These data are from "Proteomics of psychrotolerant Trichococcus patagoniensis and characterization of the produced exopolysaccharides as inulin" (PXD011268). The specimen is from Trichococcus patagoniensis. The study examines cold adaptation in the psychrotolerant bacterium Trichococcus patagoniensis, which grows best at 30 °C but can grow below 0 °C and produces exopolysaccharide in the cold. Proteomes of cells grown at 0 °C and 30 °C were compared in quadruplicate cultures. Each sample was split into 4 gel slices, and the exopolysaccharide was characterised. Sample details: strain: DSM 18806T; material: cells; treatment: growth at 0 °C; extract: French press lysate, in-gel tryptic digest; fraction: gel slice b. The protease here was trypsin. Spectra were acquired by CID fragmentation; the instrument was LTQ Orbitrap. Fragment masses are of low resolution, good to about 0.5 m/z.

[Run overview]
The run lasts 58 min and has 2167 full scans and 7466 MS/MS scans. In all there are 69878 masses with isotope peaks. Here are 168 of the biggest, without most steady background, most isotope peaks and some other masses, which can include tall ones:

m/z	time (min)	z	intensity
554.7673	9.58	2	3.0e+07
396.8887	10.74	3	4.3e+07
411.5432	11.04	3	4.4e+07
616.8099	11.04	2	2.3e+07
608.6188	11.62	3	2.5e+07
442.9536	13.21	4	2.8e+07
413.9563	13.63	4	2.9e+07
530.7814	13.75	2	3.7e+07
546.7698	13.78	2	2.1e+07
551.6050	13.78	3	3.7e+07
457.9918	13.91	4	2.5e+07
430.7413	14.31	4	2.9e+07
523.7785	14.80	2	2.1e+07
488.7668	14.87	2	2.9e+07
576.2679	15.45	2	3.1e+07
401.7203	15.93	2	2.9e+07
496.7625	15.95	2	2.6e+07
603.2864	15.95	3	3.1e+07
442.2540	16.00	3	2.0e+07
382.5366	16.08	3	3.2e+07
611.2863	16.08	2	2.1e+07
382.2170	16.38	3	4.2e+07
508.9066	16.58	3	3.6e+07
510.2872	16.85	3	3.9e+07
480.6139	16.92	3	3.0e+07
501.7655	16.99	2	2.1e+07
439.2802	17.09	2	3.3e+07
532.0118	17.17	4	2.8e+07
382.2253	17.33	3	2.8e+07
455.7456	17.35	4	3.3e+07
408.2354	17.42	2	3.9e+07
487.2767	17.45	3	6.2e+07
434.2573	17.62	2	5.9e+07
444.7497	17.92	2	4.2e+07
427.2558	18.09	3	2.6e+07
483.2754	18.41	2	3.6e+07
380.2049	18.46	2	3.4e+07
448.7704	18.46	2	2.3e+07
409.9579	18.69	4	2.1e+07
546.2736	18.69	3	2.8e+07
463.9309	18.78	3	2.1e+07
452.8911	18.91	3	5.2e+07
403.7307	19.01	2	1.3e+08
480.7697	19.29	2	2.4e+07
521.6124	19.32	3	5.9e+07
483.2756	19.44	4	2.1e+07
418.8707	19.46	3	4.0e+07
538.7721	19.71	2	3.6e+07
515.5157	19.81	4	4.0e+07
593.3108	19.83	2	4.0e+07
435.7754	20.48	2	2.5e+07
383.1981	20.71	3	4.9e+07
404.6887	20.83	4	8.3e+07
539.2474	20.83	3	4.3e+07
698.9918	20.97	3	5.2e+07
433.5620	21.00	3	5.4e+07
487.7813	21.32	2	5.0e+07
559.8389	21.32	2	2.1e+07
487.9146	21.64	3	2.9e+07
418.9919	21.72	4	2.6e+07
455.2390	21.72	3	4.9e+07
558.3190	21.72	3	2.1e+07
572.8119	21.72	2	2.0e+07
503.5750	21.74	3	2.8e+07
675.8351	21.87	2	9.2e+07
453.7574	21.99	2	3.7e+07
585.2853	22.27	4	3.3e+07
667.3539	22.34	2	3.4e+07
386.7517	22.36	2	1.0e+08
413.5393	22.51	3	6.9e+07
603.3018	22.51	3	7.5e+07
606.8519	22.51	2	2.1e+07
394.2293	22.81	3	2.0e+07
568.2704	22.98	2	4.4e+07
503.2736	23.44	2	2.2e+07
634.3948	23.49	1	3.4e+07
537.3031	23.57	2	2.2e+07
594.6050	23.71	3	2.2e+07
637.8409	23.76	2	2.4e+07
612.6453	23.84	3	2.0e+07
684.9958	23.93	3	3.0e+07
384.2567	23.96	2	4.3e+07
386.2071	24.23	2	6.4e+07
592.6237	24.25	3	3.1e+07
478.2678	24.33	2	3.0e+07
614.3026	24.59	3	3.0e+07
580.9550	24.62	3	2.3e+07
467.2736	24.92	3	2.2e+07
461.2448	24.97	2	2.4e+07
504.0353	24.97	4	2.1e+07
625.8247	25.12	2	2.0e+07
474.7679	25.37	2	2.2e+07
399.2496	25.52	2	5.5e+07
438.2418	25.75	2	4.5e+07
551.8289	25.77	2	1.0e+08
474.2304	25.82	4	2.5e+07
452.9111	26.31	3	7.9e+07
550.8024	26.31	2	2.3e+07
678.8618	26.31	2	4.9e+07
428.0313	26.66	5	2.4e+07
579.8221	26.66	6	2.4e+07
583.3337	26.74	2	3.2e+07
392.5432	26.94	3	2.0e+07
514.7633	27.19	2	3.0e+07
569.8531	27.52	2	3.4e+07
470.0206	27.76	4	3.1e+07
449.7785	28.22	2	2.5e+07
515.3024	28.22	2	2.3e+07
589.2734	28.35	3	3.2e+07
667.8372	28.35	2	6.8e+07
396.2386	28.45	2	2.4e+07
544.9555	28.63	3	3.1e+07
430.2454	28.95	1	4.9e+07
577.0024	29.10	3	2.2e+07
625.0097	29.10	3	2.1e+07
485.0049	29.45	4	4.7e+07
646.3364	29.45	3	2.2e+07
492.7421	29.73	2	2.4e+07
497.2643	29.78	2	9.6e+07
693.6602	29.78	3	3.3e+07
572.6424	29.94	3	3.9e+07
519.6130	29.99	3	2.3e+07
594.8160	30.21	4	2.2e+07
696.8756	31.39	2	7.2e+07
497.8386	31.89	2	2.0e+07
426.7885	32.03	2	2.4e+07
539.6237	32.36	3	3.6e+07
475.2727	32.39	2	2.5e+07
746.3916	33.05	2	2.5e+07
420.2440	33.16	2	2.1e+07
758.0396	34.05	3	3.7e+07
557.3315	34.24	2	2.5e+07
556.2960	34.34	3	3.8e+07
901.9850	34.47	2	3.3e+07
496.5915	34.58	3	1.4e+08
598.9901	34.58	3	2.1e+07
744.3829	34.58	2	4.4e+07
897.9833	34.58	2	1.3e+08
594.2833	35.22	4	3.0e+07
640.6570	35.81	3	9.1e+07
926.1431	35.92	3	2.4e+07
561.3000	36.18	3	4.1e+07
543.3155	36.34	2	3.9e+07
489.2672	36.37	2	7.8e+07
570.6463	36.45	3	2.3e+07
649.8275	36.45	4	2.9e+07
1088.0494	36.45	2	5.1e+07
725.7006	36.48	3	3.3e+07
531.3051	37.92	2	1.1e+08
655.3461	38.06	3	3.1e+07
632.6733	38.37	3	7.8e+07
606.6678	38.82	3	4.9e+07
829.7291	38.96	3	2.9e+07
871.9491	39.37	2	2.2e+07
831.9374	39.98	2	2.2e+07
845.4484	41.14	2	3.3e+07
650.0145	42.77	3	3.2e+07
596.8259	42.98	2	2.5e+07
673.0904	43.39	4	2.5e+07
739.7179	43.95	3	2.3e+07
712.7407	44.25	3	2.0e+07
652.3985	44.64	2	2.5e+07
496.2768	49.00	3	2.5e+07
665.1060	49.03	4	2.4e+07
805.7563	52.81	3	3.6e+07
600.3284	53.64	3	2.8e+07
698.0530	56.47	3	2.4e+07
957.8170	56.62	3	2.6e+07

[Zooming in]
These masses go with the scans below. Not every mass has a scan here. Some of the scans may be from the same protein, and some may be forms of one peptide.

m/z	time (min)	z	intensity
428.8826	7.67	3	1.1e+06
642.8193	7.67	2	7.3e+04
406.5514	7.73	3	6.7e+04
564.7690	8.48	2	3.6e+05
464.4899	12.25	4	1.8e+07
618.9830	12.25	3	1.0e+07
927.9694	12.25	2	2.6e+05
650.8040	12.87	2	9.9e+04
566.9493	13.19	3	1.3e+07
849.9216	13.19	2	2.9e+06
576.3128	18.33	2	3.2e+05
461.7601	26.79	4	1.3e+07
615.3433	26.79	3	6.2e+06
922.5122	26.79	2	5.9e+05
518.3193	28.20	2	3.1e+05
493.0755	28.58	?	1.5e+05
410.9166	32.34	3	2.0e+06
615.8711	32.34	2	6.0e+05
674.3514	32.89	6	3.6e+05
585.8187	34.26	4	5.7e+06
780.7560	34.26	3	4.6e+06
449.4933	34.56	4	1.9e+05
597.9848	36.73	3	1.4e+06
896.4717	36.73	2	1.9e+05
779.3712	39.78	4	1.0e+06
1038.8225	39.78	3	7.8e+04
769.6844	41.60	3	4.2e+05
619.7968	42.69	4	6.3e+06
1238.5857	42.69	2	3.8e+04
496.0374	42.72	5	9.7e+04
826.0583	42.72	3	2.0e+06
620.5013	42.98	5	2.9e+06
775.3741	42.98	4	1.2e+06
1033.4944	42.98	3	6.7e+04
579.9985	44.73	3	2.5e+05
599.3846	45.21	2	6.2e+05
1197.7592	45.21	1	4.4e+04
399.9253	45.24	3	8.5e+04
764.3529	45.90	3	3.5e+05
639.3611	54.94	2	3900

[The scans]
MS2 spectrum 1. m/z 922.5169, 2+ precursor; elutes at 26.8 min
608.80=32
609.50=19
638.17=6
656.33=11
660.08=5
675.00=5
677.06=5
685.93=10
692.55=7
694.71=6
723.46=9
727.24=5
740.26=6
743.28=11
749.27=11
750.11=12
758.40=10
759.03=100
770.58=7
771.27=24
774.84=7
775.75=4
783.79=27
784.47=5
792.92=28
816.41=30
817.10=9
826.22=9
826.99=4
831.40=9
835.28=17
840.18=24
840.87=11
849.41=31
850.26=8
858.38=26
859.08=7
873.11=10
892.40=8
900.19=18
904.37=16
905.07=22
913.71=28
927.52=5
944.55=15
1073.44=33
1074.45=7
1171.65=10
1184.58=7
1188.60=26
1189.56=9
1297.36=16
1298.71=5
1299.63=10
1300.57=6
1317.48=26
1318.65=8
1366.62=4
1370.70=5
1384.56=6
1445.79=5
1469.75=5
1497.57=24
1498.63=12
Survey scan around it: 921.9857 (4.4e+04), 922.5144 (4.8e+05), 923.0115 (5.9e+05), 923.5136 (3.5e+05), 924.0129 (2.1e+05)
Putative peptide: VLDAKEDEQRLSLSIK
Chance of being right: 0.99
Other candidates: n/a
What each peak is:
638.17  b6-H2O
656.33  b6
723.46  y12++
743.28  a7
759.03  y13++
771.27  b7
792.92  b14++
816.41  y7
849.41  b15++
873.11  y15++
900.19  b8
913.71  precursor-H2O++
927.52  y8-NH3
944.55  y8
1073.44  y9
1074.45  y9 isotope
1184.58  b10
1188.60  y10
1189.56  y10 isotope
1297.36  b11
1299.63  y11-H2O
1317.48  y11
1318.65  y11 isotope
1366.62  b12-H2O
1384.56  b12
1445.79  y12
1469.75  a13
1497.57  b13
1498.63  b13 isotope

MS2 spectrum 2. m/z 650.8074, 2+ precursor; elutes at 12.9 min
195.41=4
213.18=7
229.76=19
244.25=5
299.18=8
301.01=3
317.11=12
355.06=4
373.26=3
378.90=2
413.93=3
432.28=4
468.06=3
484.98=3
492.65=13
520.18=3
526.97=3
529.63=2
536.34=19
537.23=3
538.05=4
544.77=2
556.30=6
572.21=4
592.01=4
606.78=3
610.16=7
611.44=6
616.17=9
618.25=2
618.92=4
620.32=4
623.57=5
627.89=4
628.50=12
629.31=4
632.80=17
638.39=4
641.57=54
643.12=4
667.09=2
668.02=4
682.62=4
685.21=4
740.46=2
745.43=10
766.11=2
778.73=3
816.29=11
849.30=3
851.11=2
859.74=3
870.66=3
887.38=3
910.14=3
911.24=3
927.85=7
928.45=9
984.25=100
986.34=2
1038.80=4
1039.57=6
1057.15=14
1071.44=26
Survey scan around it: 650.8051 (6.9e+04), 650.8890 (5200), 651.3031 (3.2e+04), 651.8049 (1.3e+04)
Putative peptide: NDSPAAESVGEPK
Chance of being right: 0.99
Other candidates: n/a
What each peak is:
229.76  b2
244.25  y2
299.18  b3-H2O
317.11  b3
355.06  y3-H2O
468.06  b5-NH3
492.65  y10++
536.34  y11++
556.30  b6
616.17  y6
641.57  precursor-H2O++
685.21  b7
745.43  y7
816.29  y8
887.38  y9
928.45  b10
984.25  y10
1057.15  b11
1071.44  y11

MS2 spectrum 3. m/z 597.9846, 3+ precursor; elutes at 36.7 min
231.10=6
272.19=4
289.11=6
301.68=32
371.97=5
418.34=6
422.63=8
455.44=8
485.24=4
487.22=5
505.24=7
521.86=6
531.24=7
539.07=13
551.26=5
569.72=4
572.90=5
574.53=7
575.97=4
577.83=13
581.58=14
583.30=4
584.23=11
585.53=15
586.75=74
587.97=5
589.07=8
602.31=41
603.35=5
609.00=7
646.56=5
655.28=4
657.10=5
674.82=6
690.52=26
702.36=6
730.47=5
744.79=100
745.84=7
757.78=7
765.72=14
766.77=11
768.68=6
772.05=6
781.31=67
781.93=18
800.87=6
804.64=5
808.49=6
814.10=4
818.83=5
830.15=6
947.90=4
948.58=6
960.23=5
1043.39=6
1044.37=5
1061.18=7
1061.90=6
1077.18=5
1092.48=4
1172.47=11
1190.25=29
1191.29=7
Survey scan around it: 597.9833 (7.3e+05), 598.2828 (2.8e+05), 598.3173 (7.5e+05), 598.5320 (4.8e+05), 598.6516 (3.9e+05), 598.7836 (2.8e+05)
Putative peptide: VMTFKIVELEPSENR
Chance of being right: 0.99
Other candidates: n/a
What each peak is:
231.10  b2
289.11  y2
301.68  y5++
422.63  y7++
505.24  y4
531.24  b9++
584.23  y10-H2O++ or y5-H2O
586.75  b10-H2O++
589.07  b5-H2O
602.31  y5
603.35  y5 isotope
657.10  y11++
781.31  y13++
1043.39  b9-H2O
1044.37  b9-H2O isotope
1172.47  b10-H2O
1190.25  b10
1191.29  b10 isotope

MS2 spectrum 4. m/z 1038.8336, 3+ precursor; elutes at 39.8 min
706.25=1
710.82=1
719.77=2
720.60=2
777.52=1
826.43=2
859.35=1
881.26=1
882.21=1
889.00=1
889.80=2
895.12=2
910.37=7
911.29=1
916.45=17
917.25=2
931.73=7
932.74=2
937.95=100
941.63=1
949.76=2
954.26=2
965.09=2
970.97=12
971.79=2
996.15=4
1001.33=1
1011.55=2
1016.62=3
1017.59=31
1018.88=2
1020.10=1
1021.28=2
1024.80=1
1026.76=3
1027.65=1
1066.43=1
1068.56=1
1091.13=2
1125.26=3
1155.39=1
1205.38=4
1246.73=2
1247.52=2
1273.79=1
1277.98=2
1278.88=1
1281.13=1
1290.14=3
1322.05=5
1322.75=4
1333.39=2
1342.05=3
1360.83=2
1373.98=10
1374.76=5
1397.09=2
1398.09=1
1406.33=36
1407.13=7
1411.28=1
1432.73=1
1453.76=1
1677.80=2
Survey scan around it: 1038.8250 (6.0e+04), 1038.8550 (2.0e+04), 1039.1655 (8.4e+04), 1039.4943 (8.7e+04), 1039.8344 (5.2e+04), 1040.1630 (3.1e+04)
Putative peptide: GFVPASM[+15.9949]VEDHFVEDFSSYKGKVM[+15.9949]TFK
Chance of being right: 0.99
Other candidates: n/a
What each peak is:
916.45  b9-H2O
917.25  b9-H2O isotope
937.95  y24+++
970.97  y25+++
1091.13  y18++
1205.38  y20++
1322.05  y22++
1397.09  y24-H2O++
1406.33  y24++

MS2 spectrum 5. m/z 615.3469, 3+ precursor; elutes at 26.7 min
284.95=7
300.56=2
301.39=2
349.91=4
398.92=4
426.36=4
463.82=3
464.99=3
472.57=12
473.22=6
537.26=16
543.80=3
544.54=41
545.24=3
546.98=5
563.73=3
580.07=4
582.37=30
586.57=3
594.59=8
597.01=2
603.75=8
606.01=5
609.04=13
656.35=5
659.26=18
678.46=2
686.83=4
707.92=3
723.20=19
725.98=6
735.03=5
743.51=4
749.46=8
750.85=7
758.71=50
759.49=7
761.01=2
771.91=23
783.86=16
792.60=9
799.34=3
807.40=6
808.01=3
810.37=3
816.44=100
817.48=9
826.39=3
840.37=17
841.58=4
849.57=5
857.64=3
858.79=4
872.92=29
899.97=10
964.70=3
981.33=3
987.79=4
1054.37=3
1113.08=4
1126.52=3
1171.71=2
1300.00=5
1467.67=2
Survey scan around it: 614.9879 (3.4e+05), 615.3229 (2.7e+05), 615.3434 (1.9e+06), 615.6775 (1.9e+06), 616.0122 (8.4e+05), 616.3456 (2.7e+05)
The same neutral mass as scan 1, in a different charge state and at about the same time. Recurring here: scan 1's b6, b15++, y12++, y13++ and y15++.
Putative peptide: VLDAKEDEQRLSLSIK
Chance of being right: 0.99
Other candidates: n/a
What each peak is:
472.57  y8++
537.26  y9++
544.54  y14+++
582.37  y15+++
594.59  y10++
656.35  b6
659.26  y11++
723.20  y12++
749.46  b13++
758.71  y13++
783.86  b14-H2O++
816.44  y7 or y14++
840.37  b15-H2O++
849.57  b15++
872.92  y15++

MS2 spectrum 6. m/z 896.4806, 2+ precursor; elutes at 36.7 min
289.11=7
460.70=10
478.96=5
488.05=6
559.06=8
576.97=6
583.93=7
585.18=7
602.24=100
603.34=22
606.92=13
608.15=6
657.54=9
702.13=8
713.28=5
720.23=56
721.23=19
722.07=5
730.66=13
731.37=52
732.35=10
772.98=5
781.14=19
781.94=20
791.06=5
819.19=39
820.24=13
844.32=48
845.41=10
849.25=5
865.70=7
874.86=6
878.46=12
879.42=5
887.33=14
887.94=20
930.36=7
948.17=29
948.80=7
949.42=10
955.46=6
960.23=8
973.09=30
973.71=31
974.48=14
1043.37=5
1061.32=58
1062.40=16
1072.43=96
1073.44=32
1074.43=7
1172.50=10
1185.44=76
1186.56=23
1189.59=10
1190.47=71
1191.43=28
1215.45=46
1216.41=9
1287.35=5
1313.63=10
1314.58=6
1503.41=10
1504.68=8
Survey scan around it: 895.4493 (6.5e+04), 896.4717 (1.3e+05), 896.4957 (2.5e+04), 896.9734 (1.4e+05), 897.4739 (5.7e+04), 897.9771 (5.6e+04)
The same neutral mass as scan 3, in a different charge state and at about the same time. Recurring here: scan 3's b10, y2, y5, y11++ and y13++.
Putative peptide: VMTFKIVELEPSENR
Chance of being right: 0.99
Other candidates: n/a
What each peak is:
289.11  y2
478.96  b4
488.05  y4-NH3
585.18  y5-NH3
602.24  y5
603.34  y5 isotope
606.92  b5
657.54  y11++
702.13  b6-H2O
713.28  y6-H2O
720.23  b6
721.23  b6 isotope
730.66  y12++
781.14  y13++
819.19  b7
820.24  b7 isotope
844.32  y7
845.41  y7 isotope
887.33  precursor-H2O++
930.36  b8-H2O
948.17  b8
955.46  y8-H2O
973.09  y8
1043.37  b9-H2O
1061.32  b9
1062.40  b9 isotope
1072.43  y9
1073.44  y9 isotope
1172.50  b10-H2O
1185.44  y10
1186.56  y10 isotope
1190.47  b10
1191.43  b10 isotope
1287.35  b11
1313.63  y11
1314.58  y11 isotope
1503.41  b13

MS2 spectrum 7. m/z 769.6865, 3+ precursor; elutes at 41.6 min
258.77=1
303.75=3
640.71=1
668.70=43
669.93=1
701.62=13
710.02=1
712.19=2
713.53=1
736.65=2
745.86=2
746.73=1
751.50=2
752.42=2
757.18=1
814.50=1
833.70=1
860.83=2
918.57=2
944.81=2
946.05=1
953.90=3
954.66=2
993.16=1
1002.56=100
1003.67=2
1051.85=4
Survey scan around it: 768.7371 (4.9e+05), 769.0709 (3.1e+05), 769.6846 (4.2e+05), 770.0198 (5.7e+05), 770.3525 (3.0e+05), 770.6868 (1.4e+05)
Against scan 4, the neutral mass is about 807.44 Da lighter. Shifted by that mass, divided by the ion's charge: scan 4's y24++ to 1002.56 (y17++ here), y24+++ to 668.70 (y17+++ here), y25+++ to 701.62 (y18+++ here).
Putative peptide: GFVPASM[+15.9949]VEDHFVEDFSSYK
Chance of being right: 0.90
Other candidates: n/a
What each peak is:
303.75  b3
668.70  y17+++
701.62  y18+++
953.90  y16++
1002.56  y17++
1051.85  y18++

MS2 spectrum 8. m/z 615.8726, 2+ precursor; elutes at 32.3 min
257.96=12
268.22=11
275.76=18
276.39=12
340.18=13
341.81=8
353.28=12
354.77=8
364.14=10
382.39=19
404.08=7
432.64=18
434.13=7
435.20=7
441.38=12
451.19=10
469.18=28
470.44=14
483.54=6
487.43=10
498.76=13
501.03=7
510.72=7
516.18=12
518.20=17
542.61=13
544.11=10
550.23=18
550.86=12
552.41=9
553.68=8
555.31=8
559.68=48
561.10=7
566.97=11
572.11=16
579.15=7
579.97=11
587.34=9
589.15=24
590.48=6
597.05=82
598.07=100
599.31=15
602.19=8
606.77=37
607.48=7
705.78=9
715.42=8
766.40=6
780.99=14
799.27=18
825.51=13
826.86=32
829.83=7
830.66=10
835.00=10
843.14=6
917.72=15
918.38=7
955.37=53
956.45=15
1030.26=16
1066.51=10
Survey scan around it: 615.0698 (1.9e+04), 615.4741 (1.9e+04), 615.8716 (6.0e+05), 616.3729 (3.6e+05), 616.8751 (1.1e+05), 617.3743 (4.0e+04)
Putative peptide: LSLSIKALEEK
Chance of being right: 0.99
Other candidates: n/a
What each peak is:
257.96  y2-H2O
275.76  y2
501.03  y4-NH3
518.20  y4
559.68  y10++
572.11  y5-NH3
589.15  y5
606.77  precursor-H2O++
955.37  b9
956.45  b9 isotope
1066.51  b10-H2O

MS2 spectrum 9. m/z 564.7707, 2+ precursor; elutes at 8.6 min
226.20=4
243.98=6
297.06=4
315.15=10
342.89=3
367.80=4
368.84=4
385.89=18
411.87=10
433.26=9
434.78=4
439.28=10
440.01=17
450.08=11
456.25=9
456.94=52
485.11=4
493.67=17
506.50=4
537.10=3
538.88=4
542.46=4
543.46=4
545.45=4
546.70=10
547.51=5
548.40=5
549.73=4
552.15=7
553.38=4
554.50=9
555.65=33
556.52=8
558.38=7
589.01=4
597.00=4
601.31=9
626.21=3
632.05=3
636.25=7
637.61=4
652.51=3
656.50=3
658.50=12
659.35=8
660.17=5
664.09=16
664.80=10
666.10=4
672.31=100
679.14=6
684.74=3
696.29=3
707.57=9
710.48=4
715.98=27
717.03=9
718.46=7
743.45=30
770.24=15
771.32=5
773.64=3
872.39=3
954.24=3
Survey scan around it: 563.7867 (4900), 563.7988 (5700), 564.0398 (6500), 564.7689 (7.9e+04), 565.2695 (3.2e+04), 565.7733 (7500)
Putative peptide: AANEAPAAEER
Chance of being right: 0.99
Other candidates: n/a
What each peak is:
433.26  y3
439.28  b5-H2O
456.94  b5
493.67  y9++
554.50  b6
555.65  precursor-H2O++
672.31  y6
696.29  b8
743.45  y7
872.39  y8

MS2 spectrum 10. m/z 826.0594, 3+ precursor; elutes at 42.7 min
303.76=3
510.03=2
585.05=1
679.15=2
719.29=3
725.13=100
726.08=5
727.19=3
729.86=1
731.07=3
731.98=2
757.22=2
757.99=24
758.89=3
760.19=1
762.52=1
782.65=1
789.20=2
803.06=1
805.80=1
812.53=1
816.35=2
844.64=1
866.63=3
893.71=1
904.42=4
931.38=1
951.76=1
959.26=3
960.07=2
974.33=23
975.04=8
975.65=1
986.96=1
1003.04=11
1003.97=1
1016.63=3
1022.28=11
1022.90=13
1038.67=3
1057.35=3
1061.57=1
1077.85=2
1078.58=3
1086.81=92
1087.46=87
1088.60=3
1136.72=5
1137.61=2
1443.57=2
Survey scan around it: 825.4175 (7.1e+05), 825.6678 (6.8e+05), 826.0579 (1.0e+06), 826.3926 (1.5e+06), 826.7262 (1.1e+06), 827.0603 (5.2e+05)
Compared with scan 7, this peptide measures about 169.12 Da heavier. Moved by the same mass, divided by the ion's charge: scan 7's y16++ to 1038.67 (y18++ here), y17++ to 1086.81 (y19++ here), y17+++ to 725.13 (y19+++ here), y18++ to 1136.72 (y20++ here), y18+++ to 757.99 (y20+++ here).
Putative peptide: GFVPASMVEDHFVEDFSSYKGK
Chance of being right: 0.99
Other candidates: n/a
What each peak is:
725.13  y19+++
757.99  y20+++
816.35  y7
904.42  b16++
959.26  y16++
1003.04  y17++
1038.67  y18++
1086.81  y19++
1136.72  y20++

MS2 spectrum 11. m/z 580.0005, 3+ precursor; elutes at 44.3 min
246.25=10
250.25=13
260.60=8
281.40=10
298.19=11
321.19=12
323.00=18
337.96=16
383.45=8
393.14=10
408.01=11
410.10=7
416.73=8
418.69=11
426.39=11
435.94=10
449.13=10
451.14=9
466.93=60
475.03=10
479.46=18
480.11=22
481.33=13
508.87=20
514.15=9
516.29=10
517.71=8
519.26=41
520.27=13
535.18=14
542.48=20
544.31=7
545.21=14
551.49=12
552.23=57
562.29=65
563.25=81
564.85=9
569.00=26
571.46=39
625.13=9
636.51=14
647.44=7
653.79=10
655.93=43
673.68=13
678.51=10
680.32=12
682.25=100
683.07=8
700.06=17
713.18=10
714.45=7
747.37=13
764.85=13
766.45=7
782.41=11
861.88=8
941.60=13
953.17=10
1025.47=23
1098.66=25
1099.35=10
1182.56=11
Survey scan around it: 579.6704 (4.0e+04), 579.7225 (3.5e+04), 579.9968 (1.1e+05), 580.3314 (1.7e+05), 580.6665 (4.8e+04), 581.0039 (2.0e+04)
Putative peptide: no confident match

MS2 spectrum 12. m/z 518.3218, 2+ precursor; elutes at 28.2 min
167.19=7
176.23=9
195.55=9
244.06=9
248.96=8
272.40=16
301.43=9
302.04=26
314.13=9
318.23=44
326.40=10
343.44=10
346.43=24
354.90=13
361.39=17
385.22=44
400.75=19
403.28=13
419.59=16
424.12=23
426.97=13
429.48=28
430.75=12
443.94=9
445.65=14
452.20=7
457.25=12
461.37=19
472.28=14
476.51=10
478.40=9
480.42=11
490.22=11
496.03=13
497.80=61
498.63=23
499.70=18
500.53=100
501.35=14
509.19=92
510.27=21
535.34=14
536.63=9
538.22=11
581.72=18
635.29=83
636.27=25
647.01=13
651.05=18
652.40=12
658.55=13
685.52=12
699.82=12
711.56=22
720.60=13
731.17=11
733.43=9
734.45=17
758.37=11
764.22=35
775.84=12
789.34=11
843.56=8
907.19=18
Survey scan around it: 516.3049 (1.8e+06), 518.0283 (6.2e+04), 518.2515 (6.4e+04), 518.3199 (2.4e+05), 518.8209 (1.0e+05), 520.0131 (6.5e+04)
Putative peptide: TSLVHLIPR
Chance of being right: 0.99
Other candidates: n/a
What each peak is:
302.04  b3
318.23  y5++
385.22  y3
509.19  precursor-H2O++
538.22  b5
635.29  y5
636.27  y5 isotope
734.45  y6
764.22  b7

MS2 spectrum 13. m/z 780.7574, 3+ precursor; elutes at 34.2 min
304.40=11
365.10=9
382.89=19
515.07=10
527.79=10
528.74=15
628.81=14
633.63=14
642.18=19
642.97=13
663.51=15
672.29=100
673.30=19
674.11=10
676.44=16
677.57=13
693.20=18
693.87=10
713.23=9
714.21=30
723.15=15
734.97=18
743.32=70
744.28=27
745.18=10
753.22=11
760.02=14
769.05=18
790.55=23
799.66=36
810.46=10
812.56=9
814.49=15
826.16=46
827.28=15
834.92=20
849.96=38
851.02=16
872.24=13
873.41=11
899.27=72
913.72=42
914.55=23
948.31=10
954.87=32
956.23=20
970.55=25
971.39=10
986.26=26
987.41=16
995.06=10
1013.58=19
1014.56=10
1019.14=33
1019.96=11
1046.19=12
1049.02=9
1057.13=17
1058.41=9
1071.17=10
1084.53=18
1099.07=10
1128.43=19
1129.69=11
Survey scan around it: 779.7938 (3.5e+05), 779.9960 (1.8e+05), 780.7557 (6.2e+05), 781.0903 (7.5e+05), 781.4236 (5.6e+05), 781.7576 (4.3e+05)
Compared with scan 9, the neutral mass is about 1211.72 Da heavier. Shared peaks include scan 9's y6, y7 and y8.
Putative peptide: LSLSIKALEEKAANEAPAAEER
Chance of being right: 0.99
Other candidates: n/a
What each peak is:
628.81  y12++
672.29  y6
673.30  y6 isotope
693.20  y13++
714.21  y20+++
734.97  b14++
743.32  y7
744.28  y7 isotope
790.55  b15-H2O++
799.66  b15++
814.49  y15++
834.92  b16++
849.96  y16++
872.24  y8
913.72  y17++
954.87  b19++
970.55  y18++
986.26  y9
987.41  y9 isotope
1019.14  b20++
1084.53  b10
1128.43  y11

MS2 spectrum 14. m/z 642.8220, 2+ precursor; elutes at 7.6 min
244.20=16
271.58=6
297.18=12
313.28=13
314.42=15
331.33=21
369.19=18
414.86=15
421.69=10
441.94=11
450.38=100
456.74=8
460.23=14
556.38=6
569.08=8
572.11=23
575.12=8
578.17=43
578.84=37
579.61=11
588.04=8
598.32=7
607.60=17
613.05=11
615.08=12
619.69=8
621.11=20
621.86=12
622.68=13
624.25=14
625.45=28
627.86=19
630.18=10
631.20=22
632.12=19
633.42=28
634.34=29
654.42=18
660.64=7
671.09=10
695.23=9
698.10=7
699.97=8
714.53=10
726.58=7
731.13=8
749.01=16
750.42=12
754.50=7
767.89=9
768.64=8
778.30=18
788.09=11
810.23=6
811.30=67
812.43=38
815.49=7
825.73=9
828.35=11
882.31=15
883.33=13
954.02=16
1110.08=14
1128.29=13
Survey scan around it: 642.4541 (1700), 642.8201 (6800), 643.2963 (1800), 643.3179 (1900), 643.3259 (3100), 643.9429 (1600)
Putative peptide: AANEAPAAEERR
Chance of being right: 0.99
Other candidates: n/a
What each peak is:
313.28  y2-H2O
331.33  y2
369.19  b4-NH3
414.86  y7++
450.38  y8++
460.23  y3
572.11  y10++
598.32  y11-H2O++
625.45  b7
660.64  y5
828.35  y7

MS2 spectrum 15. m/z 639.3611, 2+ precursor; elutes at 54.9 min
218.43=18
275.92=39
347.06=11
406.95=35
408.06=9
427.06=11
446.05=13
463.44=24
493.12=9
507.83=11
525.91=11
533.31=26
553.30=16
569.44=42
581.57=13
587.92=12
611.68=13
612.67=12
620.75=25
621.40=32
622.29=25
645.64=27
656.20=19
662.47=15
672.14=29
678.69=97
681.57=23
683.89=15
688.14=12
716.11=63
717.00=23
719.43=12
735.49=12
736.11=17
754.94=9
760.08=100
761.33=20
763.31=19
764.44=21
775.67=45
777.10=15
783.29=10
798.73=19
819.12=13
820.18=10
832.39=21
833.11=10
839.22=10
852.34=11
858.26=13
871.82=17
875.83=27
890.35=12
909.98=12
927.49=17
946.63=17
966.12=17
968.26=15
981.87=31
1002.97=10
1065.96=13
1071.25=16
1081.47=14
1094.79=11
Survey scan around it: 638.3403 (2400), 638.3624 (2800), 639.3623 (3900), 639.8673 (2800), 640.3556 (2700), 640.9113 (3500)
Putative peptide: no reliable match

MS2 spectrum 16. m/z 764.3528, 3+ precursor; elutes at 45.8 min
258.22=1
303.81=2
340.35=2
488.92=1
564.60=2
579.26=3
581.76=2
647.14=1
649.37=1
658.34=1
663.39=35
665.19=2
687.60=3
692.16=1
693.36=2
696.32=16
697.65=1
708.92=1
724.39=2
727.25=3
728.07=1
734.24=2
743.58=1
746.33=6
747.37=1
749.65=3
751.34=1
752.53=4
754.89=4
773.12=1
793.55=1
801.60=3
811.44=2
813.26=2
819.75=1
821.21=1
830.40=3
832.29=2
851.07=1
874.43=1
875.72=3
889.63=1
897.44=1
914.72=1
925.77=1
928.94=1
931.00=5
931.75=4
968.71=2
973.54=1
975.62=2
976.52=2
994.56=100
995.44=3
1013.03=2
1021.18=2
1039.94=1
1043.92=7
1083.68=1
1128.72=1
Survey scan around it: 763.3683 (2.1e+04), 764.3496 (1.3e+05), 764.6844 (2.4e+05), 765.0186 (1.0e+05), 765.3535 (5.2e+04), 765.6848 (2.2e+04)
Against scan 7, the neutral mass is about 16.00 Da lighter. Shifted by that mass, divided by the ion's charge: that scan's y17++ to 994.56, y17+++ to 663.39, y18++ to 1043.92, y18+++ to 696.32.
Putative peptide: GFVPASMVEDHFVEDFSSYK
Chance of being right: 0.90
Other candidates: n/a
What each peak is:
663.39  y17+++
687.60  y11++
696.32  y18+++
746.33  y6
747.37  y6 isotope
801.60  y13++
994.56  y17++
1043.92  y18++

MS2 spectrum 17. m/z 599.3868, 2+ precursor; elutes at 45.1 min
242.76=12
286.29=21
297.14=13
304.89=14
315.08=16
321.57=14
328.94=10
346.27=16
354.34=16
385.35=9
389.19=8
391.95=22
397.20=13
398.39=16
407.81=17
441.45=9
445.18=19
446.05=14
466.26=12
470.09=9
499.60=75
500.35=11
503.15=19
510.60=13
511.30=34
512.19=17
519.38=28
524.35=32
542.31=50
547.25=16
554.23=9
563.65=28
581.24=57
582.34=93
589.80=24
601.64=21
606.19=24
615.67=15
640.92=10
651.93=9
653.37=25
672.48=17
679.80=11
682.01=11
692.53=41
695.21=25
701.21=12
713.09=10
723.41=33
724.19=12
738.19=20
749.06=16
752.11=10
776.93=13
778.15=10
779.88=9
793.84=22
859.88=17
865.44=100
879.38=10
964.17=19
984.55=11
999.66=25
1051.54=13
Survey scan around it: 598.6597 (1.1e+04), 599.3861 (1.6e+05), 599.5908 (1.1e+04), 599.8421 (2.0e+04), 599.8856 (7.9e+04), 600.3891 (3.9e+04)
Putative peptide: AAAALIIAGLVSK
Chance of being right: 0.99
Other candidates: n/a
What each peak is:
315.08  y3-H2O
503.15  y5
511.30  b6
606.19  b7-H2O
695.21  b8
865.44  b10
984.55  y10
1051.54  b12

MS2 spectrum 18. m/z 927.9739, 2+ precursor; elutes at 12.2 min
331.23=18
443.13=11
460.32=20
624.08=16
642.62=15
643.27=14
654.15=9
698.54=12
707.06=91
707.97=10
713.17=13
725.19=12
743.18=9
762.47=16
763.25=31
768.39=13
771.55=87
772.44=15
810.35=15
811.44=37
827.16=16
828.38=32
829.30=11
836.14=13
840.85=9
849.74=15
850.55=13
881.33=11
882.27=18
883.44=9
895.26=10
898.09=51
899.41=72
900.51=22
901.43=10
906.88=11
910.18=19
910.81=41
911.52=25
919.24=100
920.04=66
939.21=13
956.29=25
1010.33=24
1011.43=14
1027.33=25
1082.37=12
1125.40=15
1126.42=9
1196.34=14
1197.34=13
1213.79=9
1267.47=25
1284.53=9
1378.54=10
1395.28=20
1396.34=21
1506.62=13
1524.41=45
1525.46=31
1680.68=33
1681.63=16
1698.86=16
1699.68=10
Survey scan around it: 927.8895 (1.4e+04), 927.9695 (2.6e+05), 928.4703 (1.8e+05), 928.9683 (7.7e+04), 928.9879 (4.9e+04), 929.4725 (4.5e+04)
Against scan 14, the neutral mass is about 570.30 Da heavier. Shared peaks include that scan's y2, y3 and y7.
Putative peptide: ALEEKAANEAPAAEERR
Chance of being right: 0.99
Other candidates: n/a
What each peak is:
331.23  y2
443.13  b4
460.32  y3
624.08  b6-H2O
643.27  y5-NH3 or y12++
707.06  y13++
713.17  b7
763.25  b15++
771.55  y14++
810.35  b8-NH3 or y7-H2O
827.16  b8
828.38  y7
829.30  y7 isotope
840.85  b16++
881.33  y8-H2O
882.27  y8-NH3
883.44  y8-NH3 isotope
899.41  y8
900.51  y8 isotope
919.24  precursor-H2O++
939.21  b9-NH3
956.29  b9
1010.33  b10-NH3 or y9-H2O
1027.33  b10
1125.40  y10-NH3
1126.42  y10-NH3 isotope
1267.47  y12-NH3
1284.53  y12
1378.54  b14-NH3
1506.62  b15-H2O
1524.41  b15
1525.46  b15 isotope
1680.68  b16
1681.63  b16 isotope

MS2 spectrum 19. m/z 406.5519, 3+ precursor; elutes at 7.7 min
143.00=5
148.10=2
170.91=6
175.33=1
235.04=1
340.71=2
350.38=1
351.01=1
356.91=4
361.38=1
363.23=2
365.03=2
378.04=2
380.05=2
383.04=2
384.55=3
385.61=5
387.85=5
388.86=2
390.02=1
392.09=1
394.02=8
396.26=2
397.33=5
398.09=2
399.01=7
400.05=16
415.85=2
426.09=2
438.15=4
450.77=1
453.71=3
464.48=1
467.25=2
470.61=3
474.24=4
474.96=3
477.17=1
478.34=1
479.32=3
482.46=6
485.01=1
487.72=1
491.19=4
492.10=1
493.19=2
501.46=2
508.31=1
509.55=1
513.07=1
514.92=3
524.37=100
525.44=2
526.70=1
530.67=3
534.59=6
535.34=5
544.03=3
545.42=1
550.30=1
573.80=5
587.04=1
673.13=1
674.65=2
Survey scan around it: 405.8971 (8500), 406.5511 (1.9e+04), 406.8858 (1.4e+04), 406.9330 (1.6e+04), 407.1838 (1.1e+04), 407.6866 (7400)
Putative peptide: AVVETEKEANK
Chance of being right: 0.25
Other candidates: anything else, probability 0.75
What each peak is:
474.96  y8++
479.32  b9++
524.37  y9++
573.80  y10++

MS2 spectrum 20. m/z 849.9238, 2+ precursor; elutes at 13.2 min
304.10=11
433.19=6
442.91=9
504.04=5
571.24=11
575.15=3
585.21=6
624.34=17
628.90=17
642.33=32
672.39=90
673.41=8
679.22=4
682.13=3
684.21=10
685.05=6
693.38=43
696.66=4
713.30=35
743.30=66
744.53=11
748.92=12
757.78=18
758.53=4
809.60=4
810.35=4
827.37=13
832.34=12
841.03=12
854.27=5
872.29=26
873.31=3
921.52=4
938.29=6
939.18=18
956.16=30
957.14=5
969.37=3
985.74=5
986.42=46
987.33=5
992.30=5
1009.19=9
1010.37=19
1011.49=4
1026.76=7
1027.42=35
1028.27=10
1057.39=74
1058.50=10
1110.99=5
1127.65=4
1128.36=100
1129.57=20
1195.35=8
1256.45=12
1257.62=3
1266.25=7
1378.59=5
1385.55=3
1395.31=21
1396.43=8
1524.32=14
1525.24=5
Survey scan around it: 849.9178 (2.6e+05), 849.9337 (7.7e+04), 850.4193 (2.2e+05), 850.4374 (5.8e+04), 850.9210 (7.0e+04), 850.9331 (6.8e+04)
Against scan 18, the neutral mass is about 156.10 Da lighter. Recurring here: that scan's b4, b7, b8, b9 and b10. Shifted by that mass, divided by the ion's charge: that scan's y3 to 304.10 (y2 here), y7 to 672.39 (y6 here), y8 to 743.30 (y7 here), y12 to 1128.36 (y11 here), y13++ to 628.90 (y12++ here).
Putative peptide: ALEEKAANEAPAAEER
Chance of being right: 0.99
Other candidates: n/a
What each peak is:
304.10  y2
433.19  y3
442.91  b4
504.04  y4
571.24  b5
575.15  y5
624.34  b6-H2O
628.90  y12++
642.33  b6
672.39  y6
673.41  y6 isotope
684.21  y13-H2O++
693.38  y13++
713.30  b7
743.30  y7
748.92  y14-H2O++
757.78  y14++
810.35  b8-NH3
827.37  b8
841.03  precursor-H2O++
854.27  y8-H2O
872.29  y8
873.31  y8 isotope
938.29  b9-H2O
956.16  b9
957.14  b9 isotope
969.37  y9-NH3
986.42  y9
987.33  y9 isotope
1010.37  b10-NH3
1011.49  b10-NH3 isotope
1027.42  b10
1028.27  b10 isotope
1057.39  y10
1058.50  y10 isotope
1128.36  y11
1195.35  b12
1256.45  y12
1257.62  y12 isotope
1378.59  b14-NH3
1385.55  y13

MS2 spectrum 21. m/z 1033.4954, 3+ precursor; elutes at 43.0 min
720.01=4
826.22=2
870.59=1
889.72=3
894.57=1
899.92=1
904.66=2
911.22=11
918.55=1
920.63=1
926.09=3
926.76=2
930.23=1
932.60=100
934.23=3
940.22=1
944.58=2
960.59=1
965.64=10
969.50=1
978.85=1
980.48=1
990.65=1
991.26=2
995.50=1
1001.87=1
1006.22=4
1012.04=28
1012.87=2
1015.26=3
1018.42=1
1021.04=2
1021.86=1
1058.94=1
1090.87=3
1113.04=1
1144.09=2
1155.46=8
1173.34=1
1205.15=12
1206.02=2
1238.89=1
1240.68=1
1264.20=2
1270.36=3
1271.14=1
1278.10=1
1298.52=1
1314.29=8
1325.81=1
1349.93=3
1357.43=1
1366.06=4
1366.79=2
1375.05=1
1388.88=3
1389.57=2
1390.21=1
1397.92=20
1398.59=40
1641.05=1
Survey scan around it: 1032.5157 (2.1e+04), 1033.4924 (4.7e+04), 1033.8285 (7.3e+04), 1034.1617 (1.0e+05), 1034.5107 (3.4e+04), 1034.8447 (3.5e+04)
Against scan 4, this peptide measures about 16.01 Da lighter. The peaks in common include scan 4's y18++ and y20++. Shifted by that mass, divided by the ion's charge: scan 4's y22++ to 1314.29, y24++ to 1398.59, y24+++ to 932.60.
Putative peptide: GFVPASMVEDHFVEDFSSYKGKVM[+15.9949]TFK
Chance of being right: 0.90
Other candidates: n/a
What each peak is:
720.01  y12++
932.60  y24+++
1090.87  y18++
1155.46  y19++
1205.15  y20++
1314.29  y22++
1349.93  y23++
1398.59  y24++

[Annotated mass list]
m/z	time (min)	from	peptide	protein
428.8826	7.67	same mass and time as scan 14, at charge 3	AANEAPAAEERR	SSU ribosomal protein S1P (A0A2T5ILJ9)
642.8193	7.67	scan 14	AANEAPAAEERR	SSU ribosomal protein S1P (A0A2T5ILJ9)
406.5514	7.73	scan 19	AVVETEKEANK (only a guess)	SSU ribosomal protein S1P (A0A2T5ILJ9), if the peptide is right
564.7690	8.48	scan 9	AANEAPAAEER	SSU ribosomal protein S1P (A0A2T5ILJ9)
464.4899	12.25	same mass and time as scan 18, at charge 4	ALEEKAANEAPAAEERR	SSU ribosomal protein S1P (A0A2T5ILJ9)
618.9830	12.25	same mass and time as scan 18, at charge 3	ALEEKAANEAPAAEERR	SSU ribosomal protein S1P (A0A2T5ILJ9)
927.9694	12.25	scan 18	ALEEKAANEAPAAEERR	SSU ribosomal protein S1P (A0A2T5ILJ9)
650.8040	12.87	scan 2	NDSPAAESVGEPK	DNA-directed DNA polymerase (A0A2T5IFR8)
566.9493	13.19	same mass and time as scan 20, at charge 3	ALEEKAANEAPAAEER	SSU ribosomal protein S1P (A0A2T5ILJ9)
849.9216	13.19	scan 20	ALEEKAANEAPAAEER	SSU ribosomal protein S1P (A0A2T5ILJ9)
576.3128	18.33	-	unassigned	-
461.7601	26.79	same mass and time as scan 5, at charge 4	VLDAKEDEQRLSLSIK	SSU ribosomal protein S1P (A0A2T5ILJ9)
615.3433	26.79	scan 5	VLDAKEDEQRLSLSIK	SSU ribosomal protein S1P (A0A2T5ILJ9)
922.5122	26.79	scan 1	VLDAKEDEQRLSLSIK	SSU ribosomal protein S1P (A0A2T5ILJ9)
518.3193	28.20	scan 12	TSLVHLIPR	ATP-binding cassette subfamily B protein (A0A2T5IPT7)
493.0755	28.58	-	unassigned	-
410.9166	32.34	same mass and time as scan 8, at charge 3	LSLSIKALEEK	SSU ribosomal protein S1P (A0A2T5ILJ9)
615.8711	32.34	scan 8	LSLSIKALEEK	SSU ribosomal protein S1P (A0A2T5ILJ9)
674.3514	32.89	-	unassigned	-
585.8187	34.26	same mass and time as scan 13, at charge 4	LSLSIKALEEKAANEAPAAEER	SSU ribosomal protein S1P (A0A2T5ILJ9)
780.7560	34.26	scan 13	LSLSIKALEEKAANEAPAAEER	SSU ribosomal protein S1P (A0A2T5ILJ9)
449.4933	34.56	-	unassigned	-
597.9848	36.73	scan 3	VMTFKIVELEPSENR	SSU ribosomal protein S1P (A0A2T5ILJ9)
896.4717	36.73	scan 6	VMTFKIVELEPSENR	SSU ribosomal protein S1P (A0A2T5ILJ9)
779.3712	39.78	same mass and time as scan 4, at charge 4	GFVPASM[+15.9949]VEDHFVEDFSSYKGKVM[+15.9949]TFK	SSU ribosomal protein S1P (A0A2T5ILJ9)
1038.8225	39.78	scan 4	GFVPASM[+15.9949]VEDHFVEDFSSYKGKVM[+15.9949]TFK	SSU ribosomal protein S1P (A0A2T5ILJ9)
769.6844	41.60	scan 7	GFVPASM[+15.9949]VEDHFVEDFSSYK	SSU ribosomal protein S1P (A0A2T5ILJ9)
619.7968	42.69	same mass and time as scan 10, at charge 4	GFVPASMVEDHFVEDFSSYKGK	SSU ribosomal protein S1P (A0A2T5ILJ9)
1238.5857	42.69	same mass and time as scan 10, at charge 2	GFVPASMVEDHFVEDFSSYKGK	SSU ribosomal protein S1P (A0A2T5ILJ9)
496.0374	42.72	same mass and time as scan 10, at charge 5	GFVPASMVEDHFVEDFSSYKGK	SSU ribosomal protein S1P (A0A2T5ILJ9)
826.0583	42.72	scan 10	GFVPASMVEDHFVEDFSSYKGK	SSU ribosomal protein S1P (A0A2T5ILJ9)
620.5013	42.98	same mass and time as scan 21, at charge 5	GFVPASMVEDHFVEDFSSYKGKVM[+15.9949]TFK	SSU ribosomal protein S1P (A0A2T5ILJ9)
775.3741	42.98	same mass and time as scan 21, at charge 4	GFVPASMVEDHFVEDFSSYKGKVM[+15.9949]TFK	SSU ribosomal protein S1P (A0A2T5ILJ9)
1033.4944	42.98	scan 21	GFVPASMVEDHFVEDFSSYKGKVM[+15.9949]TFK	SSU ribosomal protein S1P (A0A2T5ILJ9)
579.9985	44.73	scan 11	unassigned	-
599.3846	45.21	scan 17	AAAALIIAGLVSK	murA
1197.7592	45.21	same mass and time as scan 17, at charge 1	AAAALIIAGLVSK	murA
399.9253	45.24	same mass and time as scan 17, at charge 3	AAAALIIAGLVSK	murA
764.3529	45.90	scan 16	GFVPASMVEDHFVEDFSSYK	SSU ribosomal protein S1P (A0A2T5ILJ9)
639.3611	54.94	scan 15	unassigned	-

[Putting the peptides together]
- Scans 1, 3, 4, 5, 6, 7, 8, 9, 10, 13, 14, 16, 18, 20 and 21: 11 peptides of SSU ribosomal protein S1P (C8U37_10772, A0A2T5ILJ9). These scans cover residues 148-184 and 350-382 of its 420 residues. Scan 19 may belong here too.